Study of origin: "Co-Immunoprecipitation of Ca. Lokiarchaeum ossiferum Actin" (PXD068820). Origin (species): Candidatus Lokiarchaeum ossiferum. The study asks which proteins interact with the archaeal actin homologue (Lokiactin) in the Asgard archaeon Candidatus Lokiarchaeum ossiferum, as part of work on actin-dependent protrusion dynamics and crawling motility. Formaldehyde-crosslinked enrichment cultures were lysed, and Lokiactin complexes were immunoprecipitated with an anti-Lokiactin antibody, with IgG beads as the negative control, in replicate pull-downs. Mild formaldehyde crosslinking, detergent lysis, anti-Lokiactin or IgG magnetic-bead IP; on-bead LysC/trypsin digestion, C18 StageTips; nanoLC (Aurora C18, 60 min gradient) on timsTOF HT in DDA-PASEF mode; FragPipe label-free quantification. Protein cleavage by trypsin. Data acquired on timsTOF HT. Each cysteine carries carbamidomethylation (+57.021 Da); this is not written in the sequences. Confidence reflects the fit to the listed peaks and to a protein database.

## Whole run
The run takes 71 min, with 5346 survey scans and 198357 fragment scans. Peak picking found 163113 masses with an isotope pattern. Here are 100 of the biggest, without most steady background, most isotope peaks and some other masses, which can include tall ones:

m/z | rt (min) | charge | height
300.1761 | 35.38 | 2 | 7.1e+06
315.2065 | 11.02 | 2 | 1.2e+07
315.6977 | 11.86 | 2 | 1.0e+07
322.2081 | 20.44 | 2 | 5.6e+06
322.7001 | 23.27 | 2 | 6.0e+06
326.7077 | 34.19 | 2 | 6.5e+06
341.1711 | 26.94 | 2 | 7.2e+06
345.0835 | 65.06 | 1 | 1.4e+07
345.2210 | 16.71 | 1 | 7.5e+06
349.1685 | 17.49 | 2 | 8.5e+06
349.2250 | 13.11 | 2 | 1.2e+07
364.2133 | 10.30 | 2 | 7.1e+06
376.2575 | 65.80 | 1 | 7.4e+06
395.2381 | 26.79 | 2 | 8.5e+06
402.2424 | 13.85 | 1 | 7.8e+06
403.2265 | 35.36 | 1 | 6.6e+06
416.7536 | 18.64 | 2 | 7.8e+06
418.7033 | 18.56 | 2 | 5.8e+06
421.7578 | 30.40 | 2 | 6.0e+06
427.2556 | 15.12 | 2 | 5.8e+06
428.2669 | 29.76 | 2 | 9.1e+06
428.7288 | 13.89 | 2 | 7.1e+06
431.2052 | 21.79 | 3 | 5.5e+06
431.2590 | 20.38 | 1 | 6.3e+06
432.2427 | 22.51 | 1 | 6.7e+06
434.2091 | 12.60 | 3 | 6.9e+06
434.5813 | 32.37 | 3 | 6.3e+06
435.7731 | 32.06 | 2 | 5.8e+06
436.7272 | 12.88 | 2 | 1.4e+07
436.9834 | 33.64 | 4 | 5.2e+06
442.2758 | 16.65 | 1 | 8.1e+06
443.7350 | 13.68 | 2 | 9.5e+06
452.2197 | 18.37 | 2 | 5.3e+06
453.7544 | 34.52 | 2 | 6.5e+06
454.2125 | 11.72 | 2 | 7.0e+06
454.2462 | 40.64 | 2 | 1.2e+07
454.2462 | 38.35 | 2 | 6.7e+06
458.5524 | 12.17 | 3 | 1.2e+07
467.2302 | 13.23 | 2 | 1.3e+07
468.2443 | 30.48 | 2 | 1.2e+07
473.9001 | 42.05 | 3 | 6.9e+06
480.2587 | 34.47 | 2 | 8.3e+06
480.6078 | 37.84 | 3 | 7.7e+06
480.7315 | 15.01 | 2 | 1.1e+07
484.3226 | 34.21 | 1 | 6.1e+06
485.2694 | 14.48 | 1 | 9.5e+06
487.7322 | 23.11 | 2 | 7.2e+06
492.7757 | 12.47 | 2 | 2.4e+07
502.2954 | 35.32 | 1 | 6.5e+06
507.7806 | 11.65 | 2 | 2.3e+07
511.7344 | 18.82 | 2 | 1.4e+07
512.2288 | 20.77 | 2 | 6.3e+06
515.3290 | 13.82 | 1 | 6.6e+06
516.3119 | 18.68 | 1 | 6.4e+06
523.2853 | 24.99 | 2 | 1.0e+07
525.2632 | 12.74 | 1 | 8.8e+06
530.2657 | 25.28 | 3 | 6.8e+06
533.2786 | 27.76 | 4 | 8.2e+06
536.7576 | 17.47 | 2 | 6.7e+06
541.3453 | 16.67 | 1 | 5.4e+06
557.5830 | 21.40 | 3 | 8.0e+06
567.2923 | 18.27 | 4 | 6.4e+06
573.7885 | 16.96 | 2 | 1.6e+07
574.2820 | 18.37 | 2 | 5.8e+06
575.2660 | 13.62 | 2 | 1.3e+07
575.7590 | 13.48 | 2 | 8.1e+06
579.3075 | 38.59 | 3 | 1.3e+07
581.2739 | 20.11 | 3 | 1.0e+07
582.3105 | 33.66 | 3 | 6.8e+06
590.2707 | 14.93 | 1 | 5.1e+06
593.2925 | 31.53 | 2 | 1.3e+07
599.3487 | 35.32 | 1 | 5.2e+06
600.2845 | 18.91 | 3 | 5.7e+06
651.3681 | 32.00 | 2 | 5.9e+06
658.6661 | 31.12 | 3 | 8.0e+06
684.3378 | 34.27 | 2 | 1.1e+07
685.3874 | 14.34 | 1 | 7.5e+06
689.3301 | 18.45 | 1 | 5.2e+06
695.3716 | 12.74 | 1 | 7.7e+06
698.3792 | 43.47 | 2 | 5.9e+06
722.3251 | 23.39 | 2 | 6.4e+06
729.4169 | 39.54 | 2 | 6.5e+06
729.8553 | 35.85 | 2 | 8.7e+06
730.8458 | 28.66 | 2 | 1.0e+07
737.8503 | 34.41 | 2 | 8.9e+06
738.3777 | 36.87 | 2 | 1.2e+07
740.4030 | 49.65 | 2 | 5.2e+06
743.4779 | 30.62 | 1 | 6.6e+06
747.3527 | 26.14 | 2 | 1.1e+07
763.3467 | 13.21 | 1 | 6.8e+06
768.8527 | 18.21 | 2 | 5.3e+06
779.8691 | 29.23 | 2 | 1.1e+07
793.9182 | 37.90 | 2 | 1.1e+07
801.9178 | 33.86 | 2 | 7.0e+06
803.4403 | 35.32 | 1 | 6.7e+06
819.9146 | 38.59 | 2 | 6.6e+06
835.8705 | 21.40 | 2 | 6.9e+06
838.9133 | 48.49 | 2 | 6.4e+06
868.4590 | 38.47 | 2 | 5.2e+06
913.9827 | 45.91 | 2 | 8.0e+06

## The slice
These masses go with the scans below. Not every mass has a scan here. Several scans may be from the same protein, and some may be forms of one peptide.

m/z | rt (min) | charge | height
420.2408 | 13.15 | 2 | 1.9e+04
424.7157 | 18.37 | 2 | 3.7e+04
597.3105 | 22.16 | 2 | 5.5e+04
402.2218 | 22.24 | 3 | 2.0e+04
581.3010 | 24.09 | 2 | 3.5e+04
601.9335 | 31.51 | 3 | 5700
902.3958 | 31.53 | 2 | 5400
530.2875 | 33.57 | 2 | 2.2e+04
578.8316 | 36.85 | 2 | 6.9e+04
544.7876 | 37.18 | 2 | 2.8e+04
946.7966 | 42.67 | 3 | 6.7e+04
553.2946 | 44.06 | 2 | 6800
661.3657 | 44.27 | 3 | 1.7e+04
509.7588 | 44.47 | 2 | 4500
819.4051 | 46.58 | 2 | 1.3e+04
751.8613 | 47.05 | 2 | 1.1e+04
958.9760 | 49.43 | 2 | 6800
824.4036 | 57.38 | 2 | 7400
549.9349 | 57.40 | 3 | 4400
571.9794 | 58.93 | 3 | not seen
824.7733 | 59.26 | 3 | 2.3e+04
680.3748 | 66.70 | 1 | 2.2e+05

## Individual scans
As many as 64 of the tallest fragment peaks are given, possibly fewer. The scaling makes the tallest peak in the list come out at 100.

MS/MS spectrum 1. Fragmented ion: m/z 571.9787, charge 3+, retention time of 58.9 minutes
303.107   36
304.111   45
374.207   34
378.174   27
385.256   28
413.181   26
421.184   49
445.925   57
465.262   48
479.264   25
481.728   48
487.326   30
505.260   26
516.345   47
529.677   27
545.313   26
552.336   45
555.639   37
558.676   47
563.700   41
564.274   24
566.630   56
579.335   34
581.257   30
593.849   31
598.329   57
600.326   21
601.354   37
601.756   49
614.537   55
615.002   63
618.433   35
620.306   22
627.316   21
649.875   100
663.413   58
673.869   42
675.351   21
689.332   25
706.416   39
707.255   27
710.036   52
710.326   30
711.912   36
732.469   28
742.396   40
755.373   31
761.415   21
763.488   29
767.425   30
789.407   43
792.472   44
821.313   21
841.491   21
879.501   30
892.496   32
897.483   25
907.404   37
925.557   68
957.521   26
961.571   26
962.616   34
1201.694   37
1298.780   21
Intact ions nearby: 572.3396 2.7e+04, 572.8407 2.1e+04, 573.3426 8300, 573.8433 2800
Matched peaks:
b3: 303.107
y4-H2O: 385.256
y5: 516.345
y10 2+: 601.354
y11 2+: 649.875
y6: 663.413
y12 2+: 706.416
b7: 789.407
y8: 925.557
y10: 1201.694
Interpretation: MGNLPLYYVFIAGKK
Confidence in the match: fairly high

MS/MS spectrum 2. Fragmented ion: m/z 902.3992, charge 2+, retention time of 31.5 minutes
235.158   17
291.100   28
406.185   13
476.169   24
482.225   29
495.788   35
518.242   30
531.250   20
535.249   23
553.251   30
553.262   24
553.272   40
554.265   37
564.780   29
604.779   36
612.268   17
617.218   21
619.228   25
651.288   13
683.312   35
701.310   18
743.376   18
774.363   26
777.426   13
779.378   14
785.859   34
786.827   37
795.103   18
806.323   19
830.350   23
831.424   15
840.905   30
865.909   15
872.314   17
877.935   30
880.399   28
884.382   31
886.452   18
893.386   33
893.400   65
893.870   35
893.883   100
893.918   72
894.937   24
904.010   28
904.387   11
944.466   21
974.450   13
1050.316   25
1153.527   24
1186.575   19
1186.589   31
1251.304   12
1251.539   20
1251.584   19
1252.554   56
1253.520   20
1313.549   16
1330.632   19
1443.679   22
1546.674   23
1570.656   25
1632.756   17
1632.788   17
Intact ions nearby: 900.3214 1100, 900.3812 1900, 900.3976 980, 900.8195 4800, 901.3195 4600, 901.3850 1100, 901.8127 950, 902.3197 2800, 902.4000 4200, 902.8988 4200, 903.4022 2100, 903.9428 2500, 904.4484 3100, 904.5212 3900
Matched peaks:
y4: 406.185
y5-H2O: 535.249
y5: 553.262
prec-H2O 2+: 893.386
prec-NH3 2+: 893.883
b10: 1251.539
y11: 1330.632
y13: 1546.674
b13: 1570.656
Interpretation: CPSEIRETYDFGDSK
Confidence in the match: fairly high

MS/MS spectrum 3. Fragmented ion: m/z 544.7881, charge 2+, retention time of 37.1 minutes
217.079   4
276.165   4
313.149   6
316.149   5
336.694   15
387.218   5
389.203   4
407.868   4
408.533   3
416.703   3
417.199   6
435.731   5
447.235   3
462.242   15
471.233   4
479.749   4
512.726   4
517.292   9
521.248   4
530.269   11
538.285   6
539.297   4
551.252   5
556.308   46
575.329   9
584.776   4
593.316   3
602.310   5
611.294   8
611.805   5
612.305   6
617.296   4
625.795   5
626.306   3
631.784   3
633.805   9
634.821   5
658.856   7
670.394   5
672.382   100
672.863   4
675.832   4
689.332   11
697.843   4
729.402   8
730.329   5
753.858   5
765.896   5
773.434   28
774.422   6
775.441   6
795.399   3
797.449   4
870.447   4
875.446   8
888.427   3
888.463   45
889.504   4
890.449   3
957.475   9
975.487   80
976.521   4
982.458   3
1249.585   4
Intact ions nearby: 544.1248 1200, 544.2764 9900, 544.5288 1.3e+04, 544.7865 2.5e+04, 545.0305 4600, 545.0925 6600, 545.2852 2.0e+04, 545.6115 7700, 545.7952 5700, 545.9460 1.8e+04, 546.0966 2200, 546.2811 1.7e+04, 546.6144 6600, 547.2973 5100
Matched peaks:
y2: 276.165
b3: 316.149
y5 2+: 336.694
y6 2+: 387.218
a4: 389.203
b4: 417.199
y7-H2O 2+: 435.731
y3: 462.242
y4: 575.329
y5: 672.382
y6: 773.434
b7-H2O: 795.399
y7-H2O: 870.447
y7: 888.463
y8-H2O: 957.475
y8: 975.487
Interpretation: ISDTPIWTR
Confidence in the match: high

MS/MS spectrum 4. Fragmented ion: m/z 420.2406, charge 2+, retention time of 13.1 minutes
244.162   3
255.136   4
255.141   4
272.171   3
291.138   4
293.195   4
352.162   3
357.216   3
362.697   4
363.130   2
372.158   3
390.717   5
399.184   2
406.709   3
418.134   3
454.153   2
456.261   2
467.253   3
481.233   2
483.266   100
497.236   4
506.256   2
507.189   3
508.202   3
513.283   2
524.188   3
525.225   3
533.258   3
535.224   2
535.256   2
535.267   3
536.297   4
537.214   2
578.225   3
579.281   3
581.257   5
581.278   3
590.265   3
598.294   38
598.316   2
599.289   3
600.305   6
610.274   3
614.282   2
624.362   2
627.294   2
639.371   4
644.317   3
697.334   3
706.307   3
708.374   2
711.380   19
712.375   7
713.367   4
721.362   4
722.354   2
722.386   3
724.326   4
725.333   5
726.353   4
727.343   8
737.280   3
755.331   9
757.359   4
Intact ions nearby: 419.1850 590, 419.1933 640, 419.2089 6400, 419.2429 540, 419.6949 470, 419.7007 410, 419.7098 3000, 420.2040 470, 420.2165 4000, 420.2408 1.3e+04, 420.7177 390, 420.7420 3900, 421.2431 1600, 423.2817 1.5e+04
Matched peaks:
y2-NH3: 255.141
y2: 272.171
y5-NH3 2+: 291.138
b3: 357.216
y4: 483.266
y5-NH3: 581.278
y5: 598.294
y6: 711.380
Interpretation: KLDPNPR
Confidence in the match: medium

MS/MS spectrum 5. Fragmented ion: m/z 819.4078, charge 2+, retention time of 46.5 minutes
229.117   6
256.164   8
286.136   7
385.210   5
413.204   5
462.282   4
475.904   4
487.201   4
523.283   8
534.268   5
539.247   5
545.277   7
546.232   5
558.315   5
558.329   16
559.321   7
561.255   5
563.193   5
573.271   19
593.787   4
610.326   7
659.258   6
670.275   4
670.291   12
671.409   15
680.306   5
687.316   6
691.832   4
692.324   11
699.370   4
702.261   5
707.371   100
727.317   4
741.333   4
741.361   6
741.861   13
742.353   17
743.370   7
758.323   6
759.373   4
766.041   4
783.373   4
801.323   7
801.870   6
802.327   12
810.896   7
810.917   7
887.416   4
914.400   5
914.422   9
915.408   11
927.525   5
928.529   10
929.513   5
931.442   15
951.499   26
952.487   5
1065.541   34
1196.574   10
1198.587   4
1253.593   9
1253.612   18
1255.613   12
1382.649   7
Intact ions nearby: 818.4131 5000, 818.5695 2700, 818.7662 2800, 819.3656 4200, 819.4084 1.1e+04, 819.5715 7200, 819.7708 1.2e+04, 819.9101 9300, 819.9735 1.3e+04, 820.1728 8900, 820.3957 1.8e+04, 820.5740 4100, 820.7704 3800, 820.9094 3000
Matched peaks:
internal-VE: 229.117
b3: 256.164
b4: 385.210
y5: 523.283
a6: 545.277
b6: 573.271
y6: 610.326
b7-NH3: 670.291
b7: 687.316
y13 2+: 691.832
y7: 707.371
y14 2+: 741.361
b8-NH3: 801.323
prec-NH3 2+: 810.896
b9-NH3: 914.422
b9: 931.442
y9: 951.499
y10: 1065.541
y11: 1196.574
y12: 1253.593
y13: 1382.649
Interpretation: GVVEGMNMLPSAAYAK
Confidence in the match: high

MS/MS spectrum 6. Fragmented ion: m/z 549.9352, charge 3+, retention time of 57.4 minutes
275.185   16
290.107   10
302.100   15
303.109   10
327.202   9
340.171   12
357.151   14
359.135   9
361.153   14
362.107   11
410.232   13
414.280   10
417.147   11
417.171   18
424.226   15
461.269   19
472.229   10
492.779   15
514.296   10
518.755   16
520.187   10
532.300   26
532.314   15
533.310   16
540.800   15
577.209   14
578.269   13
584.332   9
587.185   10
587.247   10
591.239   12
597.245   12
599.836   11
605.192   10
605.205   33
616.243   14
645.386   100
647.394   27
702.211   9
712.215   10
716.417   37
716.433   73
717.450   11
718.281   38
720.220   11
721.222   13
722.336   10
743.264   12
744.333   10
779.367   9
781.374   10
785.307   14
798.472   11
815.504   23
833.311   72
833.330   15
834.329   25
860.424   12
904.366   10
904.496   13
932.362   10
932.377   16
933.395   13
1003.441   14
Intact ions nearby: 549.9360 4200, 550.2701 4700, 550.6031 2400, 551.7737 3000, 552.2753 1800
Matched peaks:
internal-DWG: 359.135
b3: 362.107
y4: 461.269
y5-H2O: 514.296
y5: 532.314
a5: 577.209
b5-H2O: 587.185
b5: 605.205
y6: 645.386
y7: 716.433
b6: 718.281
y8-NH3: 798.472
y8: 815.504
b7: 833.311
b8: 932.377
Interpretation: MDDWGIDVALASVQK
Confidence in the match: high

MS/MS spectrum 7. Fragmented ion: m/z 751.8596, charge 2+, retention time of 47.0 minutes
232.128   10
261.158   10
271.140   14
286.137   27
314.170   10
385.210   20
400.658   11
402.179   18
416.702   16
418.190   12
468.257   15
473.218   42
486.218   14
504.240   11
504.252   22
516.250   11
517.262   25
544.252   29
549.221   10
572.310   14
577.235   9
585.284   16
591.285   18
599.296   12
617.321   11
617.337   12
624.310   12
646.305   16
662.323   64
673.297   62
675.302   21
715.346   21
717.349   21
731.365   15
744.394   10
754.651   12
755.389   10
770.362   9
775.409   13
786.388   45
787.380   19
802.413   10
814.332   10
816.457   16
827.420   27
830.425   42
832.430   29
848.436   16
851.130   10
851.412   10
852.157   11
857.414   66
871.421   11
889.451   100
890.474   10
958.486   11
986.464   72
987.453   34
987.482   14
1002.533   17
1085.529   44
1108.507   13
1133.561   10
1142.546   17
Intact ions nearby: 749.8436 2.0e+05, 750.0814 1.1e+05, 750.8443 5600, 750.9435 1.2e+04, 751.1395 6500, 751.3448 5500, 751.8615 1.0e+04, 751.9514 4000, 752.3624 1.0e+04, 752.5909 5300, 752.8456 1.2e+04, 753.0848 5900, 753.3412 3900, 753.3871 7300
Matched peaks:
y2: 232.128
b3: 271.140
internal-EVG: 286.137
internal-AEL: 314.170
internal-AAEL: 385.210
b4: 402.179
y4: 418.190
b5: 473.218
y5: 517.262
b6: 544.252
y6: 646.305
b7: 673.297
y7: 717.349
b8: 786.388
y8: 830.425
b9: 857.414
b10: 986.464
b11: 1085.529
b12: 1142.546
Interpretation: AAQMAAELAEVGEVN
Confidence in the match: high

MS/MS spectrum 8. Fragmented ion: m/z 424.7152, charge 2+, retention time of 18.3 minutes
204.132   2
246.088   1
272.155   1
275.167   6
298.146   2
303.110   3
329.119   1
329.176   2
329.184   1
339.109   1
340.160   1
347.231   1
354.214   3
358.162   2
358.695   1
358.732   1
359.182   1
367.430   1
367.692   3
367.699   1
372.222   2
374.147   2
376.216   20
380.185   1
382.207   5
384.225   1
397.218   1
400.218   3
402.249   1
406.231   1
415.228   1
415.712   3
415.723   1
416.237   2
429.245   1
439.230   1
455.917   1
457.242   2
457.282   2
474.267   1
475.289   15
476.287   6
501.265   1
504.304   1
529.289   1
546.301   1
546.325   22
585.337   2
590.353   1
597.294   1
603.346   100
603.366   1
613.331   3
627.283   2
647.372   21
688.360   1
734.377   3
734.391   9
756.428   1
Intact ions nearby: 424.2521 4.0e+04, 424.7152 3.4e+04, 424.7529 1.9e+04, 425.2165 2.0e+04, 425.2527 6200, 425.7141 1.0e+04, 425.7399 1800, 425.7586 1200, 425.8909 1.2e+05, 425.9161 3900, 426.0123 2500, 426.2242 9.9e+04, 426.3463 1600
Matched peaks:
y2: 204.132
b3: 246.088
y3: 275.167
b4: 303.110
y8-H2O 2+: 358.695
y8-NH3 2+: 359.182
y8 2+: 367.699
b5: 374.147
y4: 376.216
prec-H2O 2+: 415.712
y5-H2O: 457.282
y5: 475.289
y6-NH3: 529.289
y6: 546.325
y7-H2O: 585.337
y7: 603.346
b8-H2O: 627.283
y8: 734.391
Interpretation: GGMGAVTAGK
Confidence in the match: high

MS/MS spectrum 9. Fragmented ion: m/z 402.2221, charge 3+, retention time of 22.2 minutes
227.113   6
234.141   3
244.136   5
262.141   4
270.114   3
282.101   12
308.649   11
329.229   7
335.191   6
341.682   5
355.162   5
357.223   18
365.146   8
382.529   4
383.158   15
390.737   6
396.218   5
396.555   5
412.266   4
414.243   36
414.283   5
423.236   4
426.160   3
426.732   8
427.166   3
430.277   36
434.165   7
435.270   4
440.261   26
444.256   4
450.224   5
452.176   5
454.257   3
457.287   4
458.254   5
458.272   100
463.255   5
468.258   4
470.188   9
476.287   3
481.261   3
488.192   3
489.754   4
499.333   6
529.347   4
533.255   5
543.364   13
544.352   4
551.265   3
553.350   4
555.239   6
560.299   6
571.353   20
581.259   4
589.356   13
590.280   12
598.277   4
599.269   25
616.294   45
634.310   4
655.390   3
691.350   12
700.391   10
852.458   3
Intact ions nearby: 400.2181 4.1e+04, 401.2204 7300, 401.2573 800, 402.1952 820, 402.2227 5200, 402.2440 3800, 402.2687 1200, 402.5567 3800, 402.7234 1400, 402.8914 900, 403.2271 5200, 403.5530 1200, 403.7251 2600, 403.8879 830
Matched peaks:
b2-NH3: 227.113
y2: 234.141
b2: 244.136
a3: 329.229
y3: 335.191
b3: 357.223
prec-H2O 3+: 396.218
prec-H2O 3+ isotope: 396.555
b8-H2O 2+: 426.732
b4: 444.256
y4: 450.224
y9 2+: 481.261
b8-H2O: 852.458
Interpretation: SRISITPDTSK
Confidence in the match: very low

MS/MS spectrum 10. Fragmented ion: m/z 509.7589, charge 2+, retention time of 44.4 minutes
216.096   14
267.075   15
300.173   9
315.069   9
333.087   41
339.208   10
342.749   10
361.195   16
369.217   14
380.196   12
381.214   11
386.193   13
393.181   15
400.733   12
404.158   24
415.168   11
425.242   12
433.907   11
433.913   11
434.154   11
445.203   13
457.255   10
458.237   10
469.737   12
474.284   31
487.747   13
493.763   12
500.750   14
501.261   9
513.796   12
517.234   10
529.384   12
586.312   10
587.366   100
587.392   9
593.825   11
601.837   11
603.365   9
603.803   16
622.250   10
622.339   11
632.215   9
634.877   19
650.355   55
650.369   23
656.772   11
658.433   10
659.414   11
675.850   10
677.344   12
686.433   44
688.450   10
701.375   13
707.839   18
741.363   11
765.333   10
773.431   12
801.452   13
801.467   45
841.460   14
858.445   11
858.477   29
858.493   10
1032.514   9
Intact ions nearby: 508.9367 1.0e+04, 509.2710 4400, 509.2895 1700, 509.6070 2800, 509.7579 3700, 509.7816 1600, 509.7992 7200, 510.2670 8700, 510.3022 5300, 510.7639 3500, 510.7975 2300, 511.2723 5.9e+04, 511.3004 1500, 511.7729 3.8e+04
Matched peaks:
b3: 333.087
y2: 361.195
y3-NH3: 457.255
y3: 474.284
prec-H2O 2+: 500.750
y4: 587.366
y5: 686.433
y6: 801.467
y7-NH3: 841.460
y7: 858.477
Interpretation: CGDVLLWR
Confidence in the match: high

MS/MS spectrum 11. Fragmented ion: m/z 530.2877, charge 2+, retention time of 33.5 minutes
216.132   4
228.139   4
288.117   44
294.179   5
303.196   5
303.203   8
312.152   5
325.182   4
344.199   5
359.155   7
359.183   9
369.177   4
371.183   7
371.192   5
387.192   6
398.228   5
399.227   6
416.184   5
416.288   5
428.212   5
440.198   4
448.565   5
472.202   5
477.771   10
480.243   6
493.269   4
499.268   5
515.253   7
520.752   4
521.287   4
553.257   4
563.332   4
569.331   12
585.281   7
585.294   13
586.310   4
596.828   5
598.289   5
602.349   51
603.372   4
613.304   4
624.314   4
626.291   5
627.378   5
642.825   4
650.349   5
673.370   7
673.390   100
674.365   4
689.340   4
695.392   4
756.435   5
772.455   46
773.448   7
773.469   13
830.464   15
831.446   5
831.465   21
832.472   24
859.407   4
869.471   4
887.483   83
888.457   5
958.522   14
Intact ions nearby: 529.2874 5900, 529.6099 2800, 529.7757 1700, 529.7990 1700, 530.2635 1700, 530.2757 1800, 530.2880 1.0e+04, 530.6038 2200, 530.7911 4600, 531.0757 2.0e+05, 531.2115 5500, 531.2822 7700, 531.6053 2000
Matched peaks:
b3: 288.117
y3: 303.203
b4-H2O: 369.177
internal-AADL: 371.192
b4: 387.192
internal-ADLV: 399.227
y4: 416.288
prec-H2O 2+: 521.287
y6: 602.349
y7: 673.390
y8: 772.455
y9-H2O: 869.471
y9: 887.483
y10: 958.522
Interpretation: TADVAADLVGK
Confidence in the match: high

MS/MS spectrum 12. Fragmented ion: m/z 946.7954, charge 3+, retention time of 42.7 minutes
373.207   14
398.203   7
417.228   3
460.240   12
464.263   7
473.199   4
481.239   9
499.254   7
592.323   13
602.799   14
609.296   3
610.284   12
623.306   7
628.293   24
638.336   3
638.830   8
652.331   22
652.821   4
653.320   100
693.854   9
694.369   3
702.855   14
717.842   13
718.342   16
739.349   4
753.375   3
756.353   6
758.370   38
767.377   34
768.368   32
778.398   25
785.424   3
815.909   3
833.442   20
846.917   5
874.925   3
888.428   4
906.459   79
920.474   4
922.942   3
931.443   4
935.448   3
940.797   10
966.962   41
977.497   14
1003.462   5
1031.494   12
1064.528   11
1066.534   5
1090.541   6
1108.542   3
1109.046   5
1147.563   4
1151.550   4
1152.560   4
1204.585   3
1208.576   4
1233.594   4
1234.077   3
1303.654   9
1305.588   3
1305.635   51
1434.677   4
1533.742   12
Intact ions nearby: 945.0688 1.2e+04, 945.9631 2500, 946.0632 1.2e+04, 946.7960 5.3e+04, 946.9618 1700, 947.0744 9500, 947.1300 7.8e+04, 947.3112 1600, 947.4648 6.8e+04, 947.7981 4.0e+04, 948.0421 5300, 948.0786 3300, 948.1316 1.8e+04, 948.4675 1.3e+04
Matched peaks: -
Interpretation: not identified

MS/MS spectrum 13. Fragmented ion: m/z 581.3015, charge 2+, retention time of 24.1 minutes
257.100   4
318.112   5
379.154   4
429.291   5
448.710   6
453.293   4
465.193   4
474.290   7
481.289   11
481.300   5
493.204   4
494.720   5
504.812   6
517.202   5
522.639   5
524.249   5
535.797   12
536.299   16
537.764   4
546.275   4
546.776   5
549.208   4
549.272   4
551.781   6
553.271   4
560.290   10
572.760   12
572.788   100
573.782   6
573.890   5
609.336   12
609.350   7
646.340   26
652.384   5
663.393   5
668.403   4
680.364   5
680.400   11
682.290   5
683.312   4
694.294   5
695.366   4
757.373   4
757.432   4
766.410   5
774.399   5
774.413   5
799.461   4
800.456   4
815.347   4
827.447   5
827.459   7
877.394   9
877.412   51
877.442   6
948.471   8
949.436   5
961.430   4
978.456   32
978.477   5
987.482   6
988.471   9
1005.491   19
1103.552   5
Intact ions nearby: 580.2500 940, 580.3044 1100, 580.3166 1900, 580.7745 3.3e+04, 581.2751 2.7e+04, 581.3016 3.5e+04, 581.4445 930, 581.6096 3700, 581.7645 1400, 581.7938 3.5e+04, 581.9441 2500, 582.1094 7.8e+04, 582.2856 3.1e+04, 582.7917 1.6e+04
Matched peaks:
a5: 453.293
y3-NH3: 465.193
b5: 481.289
prec-NH3 2+: 572.788
b6: 609.350
a8: 799.461
b8: 827.447
y7: 877.442
y8: 948.471
b9: 987.482
y9-NH3: 988.471
y9: 1005.491
Interpretation: RGAPVQAFCR
Confidence in the match: high

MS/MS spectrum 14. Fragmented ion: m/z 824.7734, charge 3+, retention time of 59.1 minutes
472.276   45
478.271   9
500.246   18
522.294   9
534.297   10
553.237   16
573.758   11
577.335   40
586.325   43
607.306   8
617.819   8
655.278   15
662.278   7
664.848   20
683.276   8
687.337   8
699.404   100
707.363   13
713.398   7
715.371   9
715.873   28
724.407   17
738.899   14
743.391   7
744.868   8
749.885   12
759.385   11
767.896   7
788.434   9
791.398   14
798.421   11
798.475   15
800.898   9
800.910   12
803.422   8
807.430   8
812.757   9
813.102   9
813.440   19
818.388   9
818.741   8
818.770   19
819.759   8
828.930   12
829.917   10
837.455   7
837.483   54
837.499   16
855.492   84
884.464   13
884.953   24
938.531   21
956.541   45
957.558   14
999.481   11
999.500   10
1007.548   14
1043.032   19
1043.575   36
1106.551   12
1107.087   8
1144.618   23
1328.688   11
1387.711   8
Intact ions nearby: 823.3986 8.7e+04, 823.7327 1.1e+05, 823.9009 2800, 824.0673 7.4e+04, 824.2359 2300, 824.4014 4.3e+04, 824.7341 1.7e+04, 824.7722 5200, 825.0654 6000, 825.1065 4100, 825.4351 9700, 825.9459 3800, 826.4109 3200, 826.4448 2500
Matched peaks:
y4: 472.276
b4: 478.271
y10 2+: 522.294
b9-H2O 2+: 534.297
b5: 577.335
y5: 586.325
b11 2+: 664.848
y6: 699.404
b6-NH3: 707.363
b12 2+: 715.371
b6: 724.407
b13-H2O 2+: 749.885
y14-NH3 2+: 759.385
y14 2+: 767.896
y7: 798.475
b14-NH3 2+: 800.898
prec-H2O 3+: 818.770
b15-H2O 2+: 828.930
b7: 837.483
y8: 855.492
b8: 938.531
y9: 956.541
y10: 1043.575
y11: 1144.618
b11: 1328.688
y13: 1387.711
Interpretation: KYSVVFITFNETSTGVLNPLDK
Confidence in the match: high

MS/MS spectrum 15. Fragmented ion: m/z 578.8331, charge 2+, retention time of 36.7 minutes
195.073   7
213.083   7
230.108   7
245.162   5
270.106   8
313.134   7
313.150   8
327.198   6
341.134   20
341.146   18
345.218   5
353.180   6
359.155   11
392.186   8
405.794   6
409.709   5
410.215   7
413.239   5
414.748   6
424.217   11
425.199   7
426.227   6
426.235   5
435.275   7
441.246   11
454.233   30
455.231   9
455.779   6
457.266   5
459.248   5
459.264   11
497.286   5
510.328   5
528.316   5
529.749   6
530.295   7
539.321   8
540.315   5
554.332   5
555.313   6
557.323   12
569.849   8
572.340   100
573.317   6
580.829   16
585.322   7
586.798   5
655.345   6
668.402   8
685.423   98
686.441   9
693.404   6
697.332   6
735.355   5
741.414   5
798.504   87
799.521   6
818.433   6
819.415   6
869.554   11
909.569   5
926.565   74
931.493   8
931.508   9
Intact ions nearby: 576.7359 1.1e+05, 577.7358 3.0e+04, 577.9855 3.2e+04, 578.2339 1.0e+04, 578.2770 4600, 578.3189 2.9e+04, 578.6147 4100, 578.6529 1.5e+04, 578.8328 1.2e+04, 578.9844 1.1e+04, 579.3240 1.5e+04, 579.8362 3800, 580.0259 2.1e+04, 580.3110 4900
Matched peaks:
b2-H2O: 213.083
b3-H2O: 270.106
internal-NTP: 313.150
y3-H2O: 327.198
b4-H2O: 341.146
y3: 345.218
b4: 359.155
internal-LNTP: 426.235
y8 2+: 435.275
y4-H2O: 441.246
b5-H2O: 454.233
y5-H2O: 554.332
y5-NH3: 555.313
y5: 572.340
b6: 585.322
y6-NH3: 668.402
y6: 685.423
y7: 798.504
y8: 869.554
y9: 926.565
Interpretation: ETGALILNTPK
Confidence in the match: high

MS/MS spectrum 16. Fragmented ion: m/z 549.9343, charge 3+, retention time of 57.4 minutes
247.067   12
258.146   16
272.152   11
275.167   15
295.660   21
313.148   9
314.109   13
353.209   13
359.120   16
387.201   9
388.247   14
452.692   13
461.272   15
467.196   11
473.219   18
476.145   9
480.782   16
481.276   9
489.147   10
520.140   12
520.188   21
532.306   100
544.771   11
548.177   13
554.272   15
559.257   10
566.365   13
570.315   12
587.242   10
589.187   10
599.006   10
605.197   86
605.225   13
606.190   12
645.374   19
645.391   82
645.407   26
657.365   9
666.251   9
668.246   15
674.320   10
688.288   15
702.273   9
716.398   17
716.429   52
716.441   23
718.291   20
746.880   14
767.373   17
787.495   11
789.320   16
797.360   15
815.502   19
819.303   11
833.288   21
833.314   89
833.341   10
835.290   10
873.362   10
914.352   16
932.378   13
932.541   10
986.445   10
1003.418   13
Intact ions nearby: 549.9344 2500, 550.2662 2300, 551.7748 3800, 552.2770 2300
Same precursor as scan 6 and at about the same time. Recurring here: that scan's b6, b7, b8, y4, y5, y6, y7 and y8.
Matched peaks:
y2-NH3: 258.146
y2: 275.167
y4: 461.272
a4: 520.188
y5: 532.306
b4: 548.177
b5: 605.197
y6: 645.391
y7: 716.429
b6: 718.291
y8: 815.502
b7: 833.314
b8: 932.378
b9: 1003.418
Interpretation: MDDWGIDVALASVQK
Confidence in the match: high

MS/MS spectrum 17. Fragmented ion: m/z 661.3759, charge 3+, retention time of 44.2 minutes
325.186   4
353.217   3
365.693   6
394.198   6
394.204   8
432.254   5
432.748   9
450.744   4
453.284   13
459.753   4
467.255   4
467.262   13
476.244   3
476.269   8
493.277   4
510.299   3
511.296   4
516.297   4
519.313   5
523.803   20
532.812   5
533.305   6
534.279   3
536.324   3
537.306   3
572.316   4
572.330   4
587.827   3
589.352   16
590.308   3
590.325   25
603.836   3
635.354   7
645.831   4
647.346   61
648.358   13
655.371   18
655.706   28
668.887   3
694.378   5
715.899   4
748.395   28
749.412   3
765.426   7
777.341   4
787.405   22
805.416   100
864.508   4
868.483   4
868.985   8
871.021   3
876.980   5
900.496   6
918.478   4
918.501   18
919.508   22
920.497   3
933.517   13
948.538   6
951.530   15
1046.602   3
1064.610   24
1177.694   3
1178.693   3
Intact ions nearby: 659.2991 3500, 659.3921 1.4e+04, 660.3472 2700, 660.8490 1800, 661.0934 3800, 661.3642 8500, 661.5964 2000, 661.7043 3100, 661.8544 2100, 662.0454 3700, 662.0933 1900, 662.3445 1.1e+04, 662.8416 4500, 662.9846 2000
Matched peaks:
internal-PNL: 325.186
y8-H2O 2+: 365.693
y9-H2O 2+: 394.204
y4: 432.254
b8 2+: 432.748
y10-H2O 2+: 450.744
internal-KPNL: 453.284
y10 2+: 459.753
b9-H2O 2+: 467.262
b9 2+: 476.269
y11 2+: 516.297
b10-H2O 2+: 523.803
b10 2+: 532.812
y5: 533.305
b5-H2O: 536.324
b5-NH3: 537.306
y6-H2O: 572.316
b11 2+: 589.352
y6: 590.325
internal-PNLPNV: 635.354
y7: 647.346
prec-H2O 3+: 655.371
prec-NH3 3+: 655.706
y8: 748.395
b7: 765.426
y9-H2O: 787.405
y9: 805.416
y18 2+: 876.980
y10-H2O: 900.496
y10: 918.501
b9-H2O: 933.517
b9: 951.530
b10-H2O: 1046.602
b10: 1064.610
b11: 1177.694
b11 isotope: 1178.693
Interpretation: TKPNLPNVSLLGTGGTVASR
Confidence in the match: high

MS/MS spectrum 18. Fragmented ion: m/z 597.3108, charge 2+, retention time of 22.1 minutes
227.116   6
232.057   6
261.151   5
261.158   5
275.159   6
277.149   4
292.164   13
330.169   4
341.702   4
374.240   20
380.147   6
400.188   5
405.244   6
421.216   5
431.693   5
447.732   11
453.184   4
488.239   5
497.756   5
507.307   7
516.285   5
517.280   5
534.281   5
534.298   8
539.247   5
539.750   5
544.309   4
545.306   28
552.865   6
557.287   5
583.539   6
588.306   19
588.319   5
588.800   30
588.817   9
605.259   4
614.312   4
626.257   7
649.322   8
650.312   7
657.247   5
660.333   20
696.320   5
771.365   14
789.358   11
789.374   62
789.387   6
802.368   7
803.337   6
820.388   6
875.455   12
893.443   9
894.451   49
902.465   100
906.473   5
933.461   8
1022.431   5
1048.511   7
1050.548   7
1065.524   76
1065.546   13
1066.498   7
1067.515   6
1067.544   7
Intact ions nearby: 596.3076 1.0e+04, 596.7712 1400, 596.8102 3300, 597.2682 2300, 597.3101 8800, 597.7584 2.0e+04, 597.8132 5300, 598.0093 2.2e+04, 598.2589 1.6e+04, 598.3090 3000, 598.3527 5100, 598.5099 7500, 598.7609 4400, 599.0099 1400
Matched peaks:
y3: 261.158
b2: 292.164
y4: 374.240
b3: 405.244
b4-H2O: 516.285
b4: 534.298
y6: 545.306
prec-H2O 2+: 588.306
prec-NH3 2+: 588.800
b5: 649.322
y7: 660.333
y8-H2O: 771.365
y8: 789.374
b7-H2O: 802.368
b7: 820.388
y9: 902.465
b8: 933.461
y10-NH3: 1048.511
y10: 1065.524
Interpretation: KYIEDGNLGGK
Confidence in the match: high

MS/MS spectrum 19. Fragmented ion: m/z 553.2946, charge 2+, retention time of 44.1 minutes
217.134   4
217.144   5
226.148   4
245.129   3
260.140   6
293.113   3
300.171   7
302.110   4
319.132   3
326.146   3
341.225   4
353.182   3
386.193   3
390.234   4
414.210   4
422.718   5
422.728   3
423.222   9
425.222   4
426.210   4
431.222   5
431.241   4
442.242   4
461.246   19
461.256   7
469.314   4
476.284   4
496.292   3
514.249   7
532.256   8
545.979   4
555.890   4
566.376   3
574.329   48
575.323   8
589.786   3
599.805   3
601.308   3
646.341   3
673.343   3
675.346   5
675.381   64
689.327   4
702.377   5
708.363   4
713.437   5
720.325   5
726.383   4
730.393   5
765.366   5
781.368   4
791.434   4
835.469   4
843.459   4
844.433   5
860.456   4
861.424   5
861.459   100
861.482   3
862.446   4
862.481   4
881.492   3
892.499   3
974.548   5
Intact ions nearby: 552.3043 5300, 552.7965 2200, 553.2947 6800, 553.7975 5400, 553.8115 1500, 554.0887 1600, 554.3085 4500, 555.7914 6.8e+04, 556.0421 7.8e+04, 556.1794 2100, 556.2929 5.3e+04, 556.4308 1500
Matched peaks:
a2: 217.134
b2: 245.129
internal-IW: 300.171
y7-NH3 2+: 422.718
y7 2+: 431.241
y4: 461.246
b4-H2O: 514.249
b4: 532.256
y5: 574.329
y6: 675.381
b6: 702.377
y7-H2O: 843.459
y7-NH3: 844.433
y7: 861.459
y8: 974.548
Interpretation: MIWTLGQTR
Confidence in the match: high

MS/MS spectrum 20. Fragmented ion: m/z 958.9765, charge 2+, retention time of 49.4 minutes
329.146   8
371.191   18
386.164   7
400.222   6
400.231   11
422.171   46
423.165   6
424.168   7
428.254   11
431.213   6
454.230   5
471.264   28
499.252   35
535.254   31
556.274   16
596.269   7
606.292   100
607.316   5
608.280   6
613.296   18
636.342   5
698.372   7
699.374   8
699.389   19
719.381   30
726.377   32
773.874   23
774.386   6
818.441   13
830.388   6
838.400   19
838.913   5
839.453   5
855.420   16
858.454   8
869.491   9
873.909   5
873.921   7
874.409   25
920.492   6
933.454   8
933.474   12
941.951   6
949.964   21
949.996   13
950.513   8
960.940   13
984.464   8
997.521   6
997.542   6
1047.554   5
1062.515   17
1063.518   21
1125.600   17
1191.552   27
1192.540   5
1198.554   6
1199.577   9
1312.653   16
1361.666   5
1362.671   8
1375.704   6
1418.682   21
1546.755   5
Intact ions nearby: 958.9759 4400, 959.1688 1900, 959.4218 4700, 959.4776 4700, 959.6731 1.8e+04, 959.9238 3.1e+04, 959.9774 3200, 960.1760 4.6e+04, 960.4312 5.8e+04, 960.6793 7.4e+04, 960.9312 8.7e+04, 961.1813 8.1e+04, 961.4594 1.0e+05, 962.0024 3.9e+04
Matched peaks:
internal-AEQ: 329.146
b4: 371.191
internal-AEQG: 386.164
y3: 422.171
b5: 499.252
y4: 535.254
b6: 556.274
b7-NH3: 596.269
y5: 606.292
b7: 613.296
y6: 719.381
b8: 726.377
y14 2+: 773.874
y7: 818.441
y15 2+: 838.400
b9: 855.420
y16 2+: 873.909
y8: 933.474
prec-H2O 2+: 949.964
b10: 984.464
y9: 1062.515
y9 isotope: 1063.518
y10: 1191.552
b12: 1198.554
y12: 1361.666
y12 isotope: 1362.671
y13: 1418.682
y14: 1546.755
Interpretation: GIAEQGGLEEDVIALCDK
Confidence in the match: high

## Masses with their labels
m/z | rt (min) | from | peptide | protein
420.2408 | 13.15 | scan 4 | KLDPNPR (uncertain) | gatD, if the peptide is right
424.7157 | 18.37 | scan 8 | GGMGAVTAGK | pyruvate synthase (A0ABY6HTW7)
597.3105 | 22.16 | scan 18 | KYIEDGNLGGK | hppA
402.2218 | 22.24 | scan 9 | SRISITPDTSK (only a guess) | -
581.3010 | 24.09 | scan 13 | RGAPVQAFCR | pyruvate synthase (A0ABY6HTW7)
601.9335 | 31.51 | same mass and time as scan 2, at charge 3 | CPSEIRETYDFGDSK | pyruvate synthase (A0ABY6HTW7)
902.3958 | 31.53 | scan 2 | CPSEIRETYDFGDSK | pyruvate synthase (A0ABY6HTW7)
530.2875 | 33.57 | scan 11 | TADVAADLVGK | hppA
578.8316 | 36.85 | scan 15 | ETGALILNTPK | pyruvate synthase (A0ABY6HTW7)
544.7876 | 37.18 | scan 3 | ISDTPIWTR | pyruvate synthase (A0ABY6HTW7)
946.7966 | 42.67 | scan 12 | unassigned | -
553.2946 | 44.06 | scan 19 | MIWTLGQTR | gatD
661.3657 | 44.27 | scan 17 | TKPNLPNVSLLGTGGTVASR | gatD
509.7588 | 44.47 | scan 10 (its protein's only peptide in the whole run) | CGDVLLWR | Small zinc finger protein HVO-2753-like zinc-binding pocket domain-containing protein (A0ABY6HRM1) (rests on one peptide)
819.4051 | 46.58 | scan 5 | GVVEGMNMLPSAAYAK | gatD
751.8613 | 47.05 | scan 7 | AAQMAAELAEVGEVN | pyruvate synthase (A0ABY6HTW7)
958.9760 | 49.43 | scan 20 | GIAEQGGLEEDVIALCDK | hppA
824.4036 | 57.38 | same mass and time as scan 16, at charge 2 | MDDWGIDVALASVQK | 2-aminoethylphosphonate--pyruvate transaminase (A0ABY6HQH5)
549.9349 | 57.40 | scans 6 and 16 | MDDWGIDVALASVQK | 2-aminoethylphosphonate--pyruvate transaminase (A0ABY6HQH5)
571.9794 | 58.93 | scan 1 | MGNLPLYYVFIAGKK | FUZ/MON1/HPS1 first Longin domain-containing protein (A0ABY6HY22)
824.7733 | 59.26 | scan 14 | KYSVVFITFNETSTGVLNPLDK | 2-aminoethylphosphonate--pyruvate transaminase (A0ABY6HQH5)
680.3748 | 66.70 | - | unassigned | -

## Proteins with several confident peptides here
- Scans 2, 3, 7, 8, 13 and 15: 6 peptides of pyruvate synthase (NEF87_002291, A0ABY6HTW7). These scans cover residues 10-19, 45-63, 90-115 and 181-195 of its 195 residues.
- Scans 5, 17 and 19: 3 peptides of Glutamyl-tRNA(Gln) amidotransferase subunit D (gatD, A0ABY6HUC2). These scans cover residues 97-116 and 398-422 of its 475 residues. Scan 4 may belong here too.
- Scans 6, 14 and 16: 2 peptides of 2-aminoethylphosphonate--pyruvate transaminase (NEF87_002045, A0ABY6HQH5). These scans cover residues 138-159 and 186-200 of its 379 residues.
- Scans 11, 18 and 20: 3 peptides of K(+)-insensitive pyrophosphate-energized proton pump (hppA, A0ABY6HLS6). These scans cover residues 192-202, 446-463 and 636-646 of its 702 residues.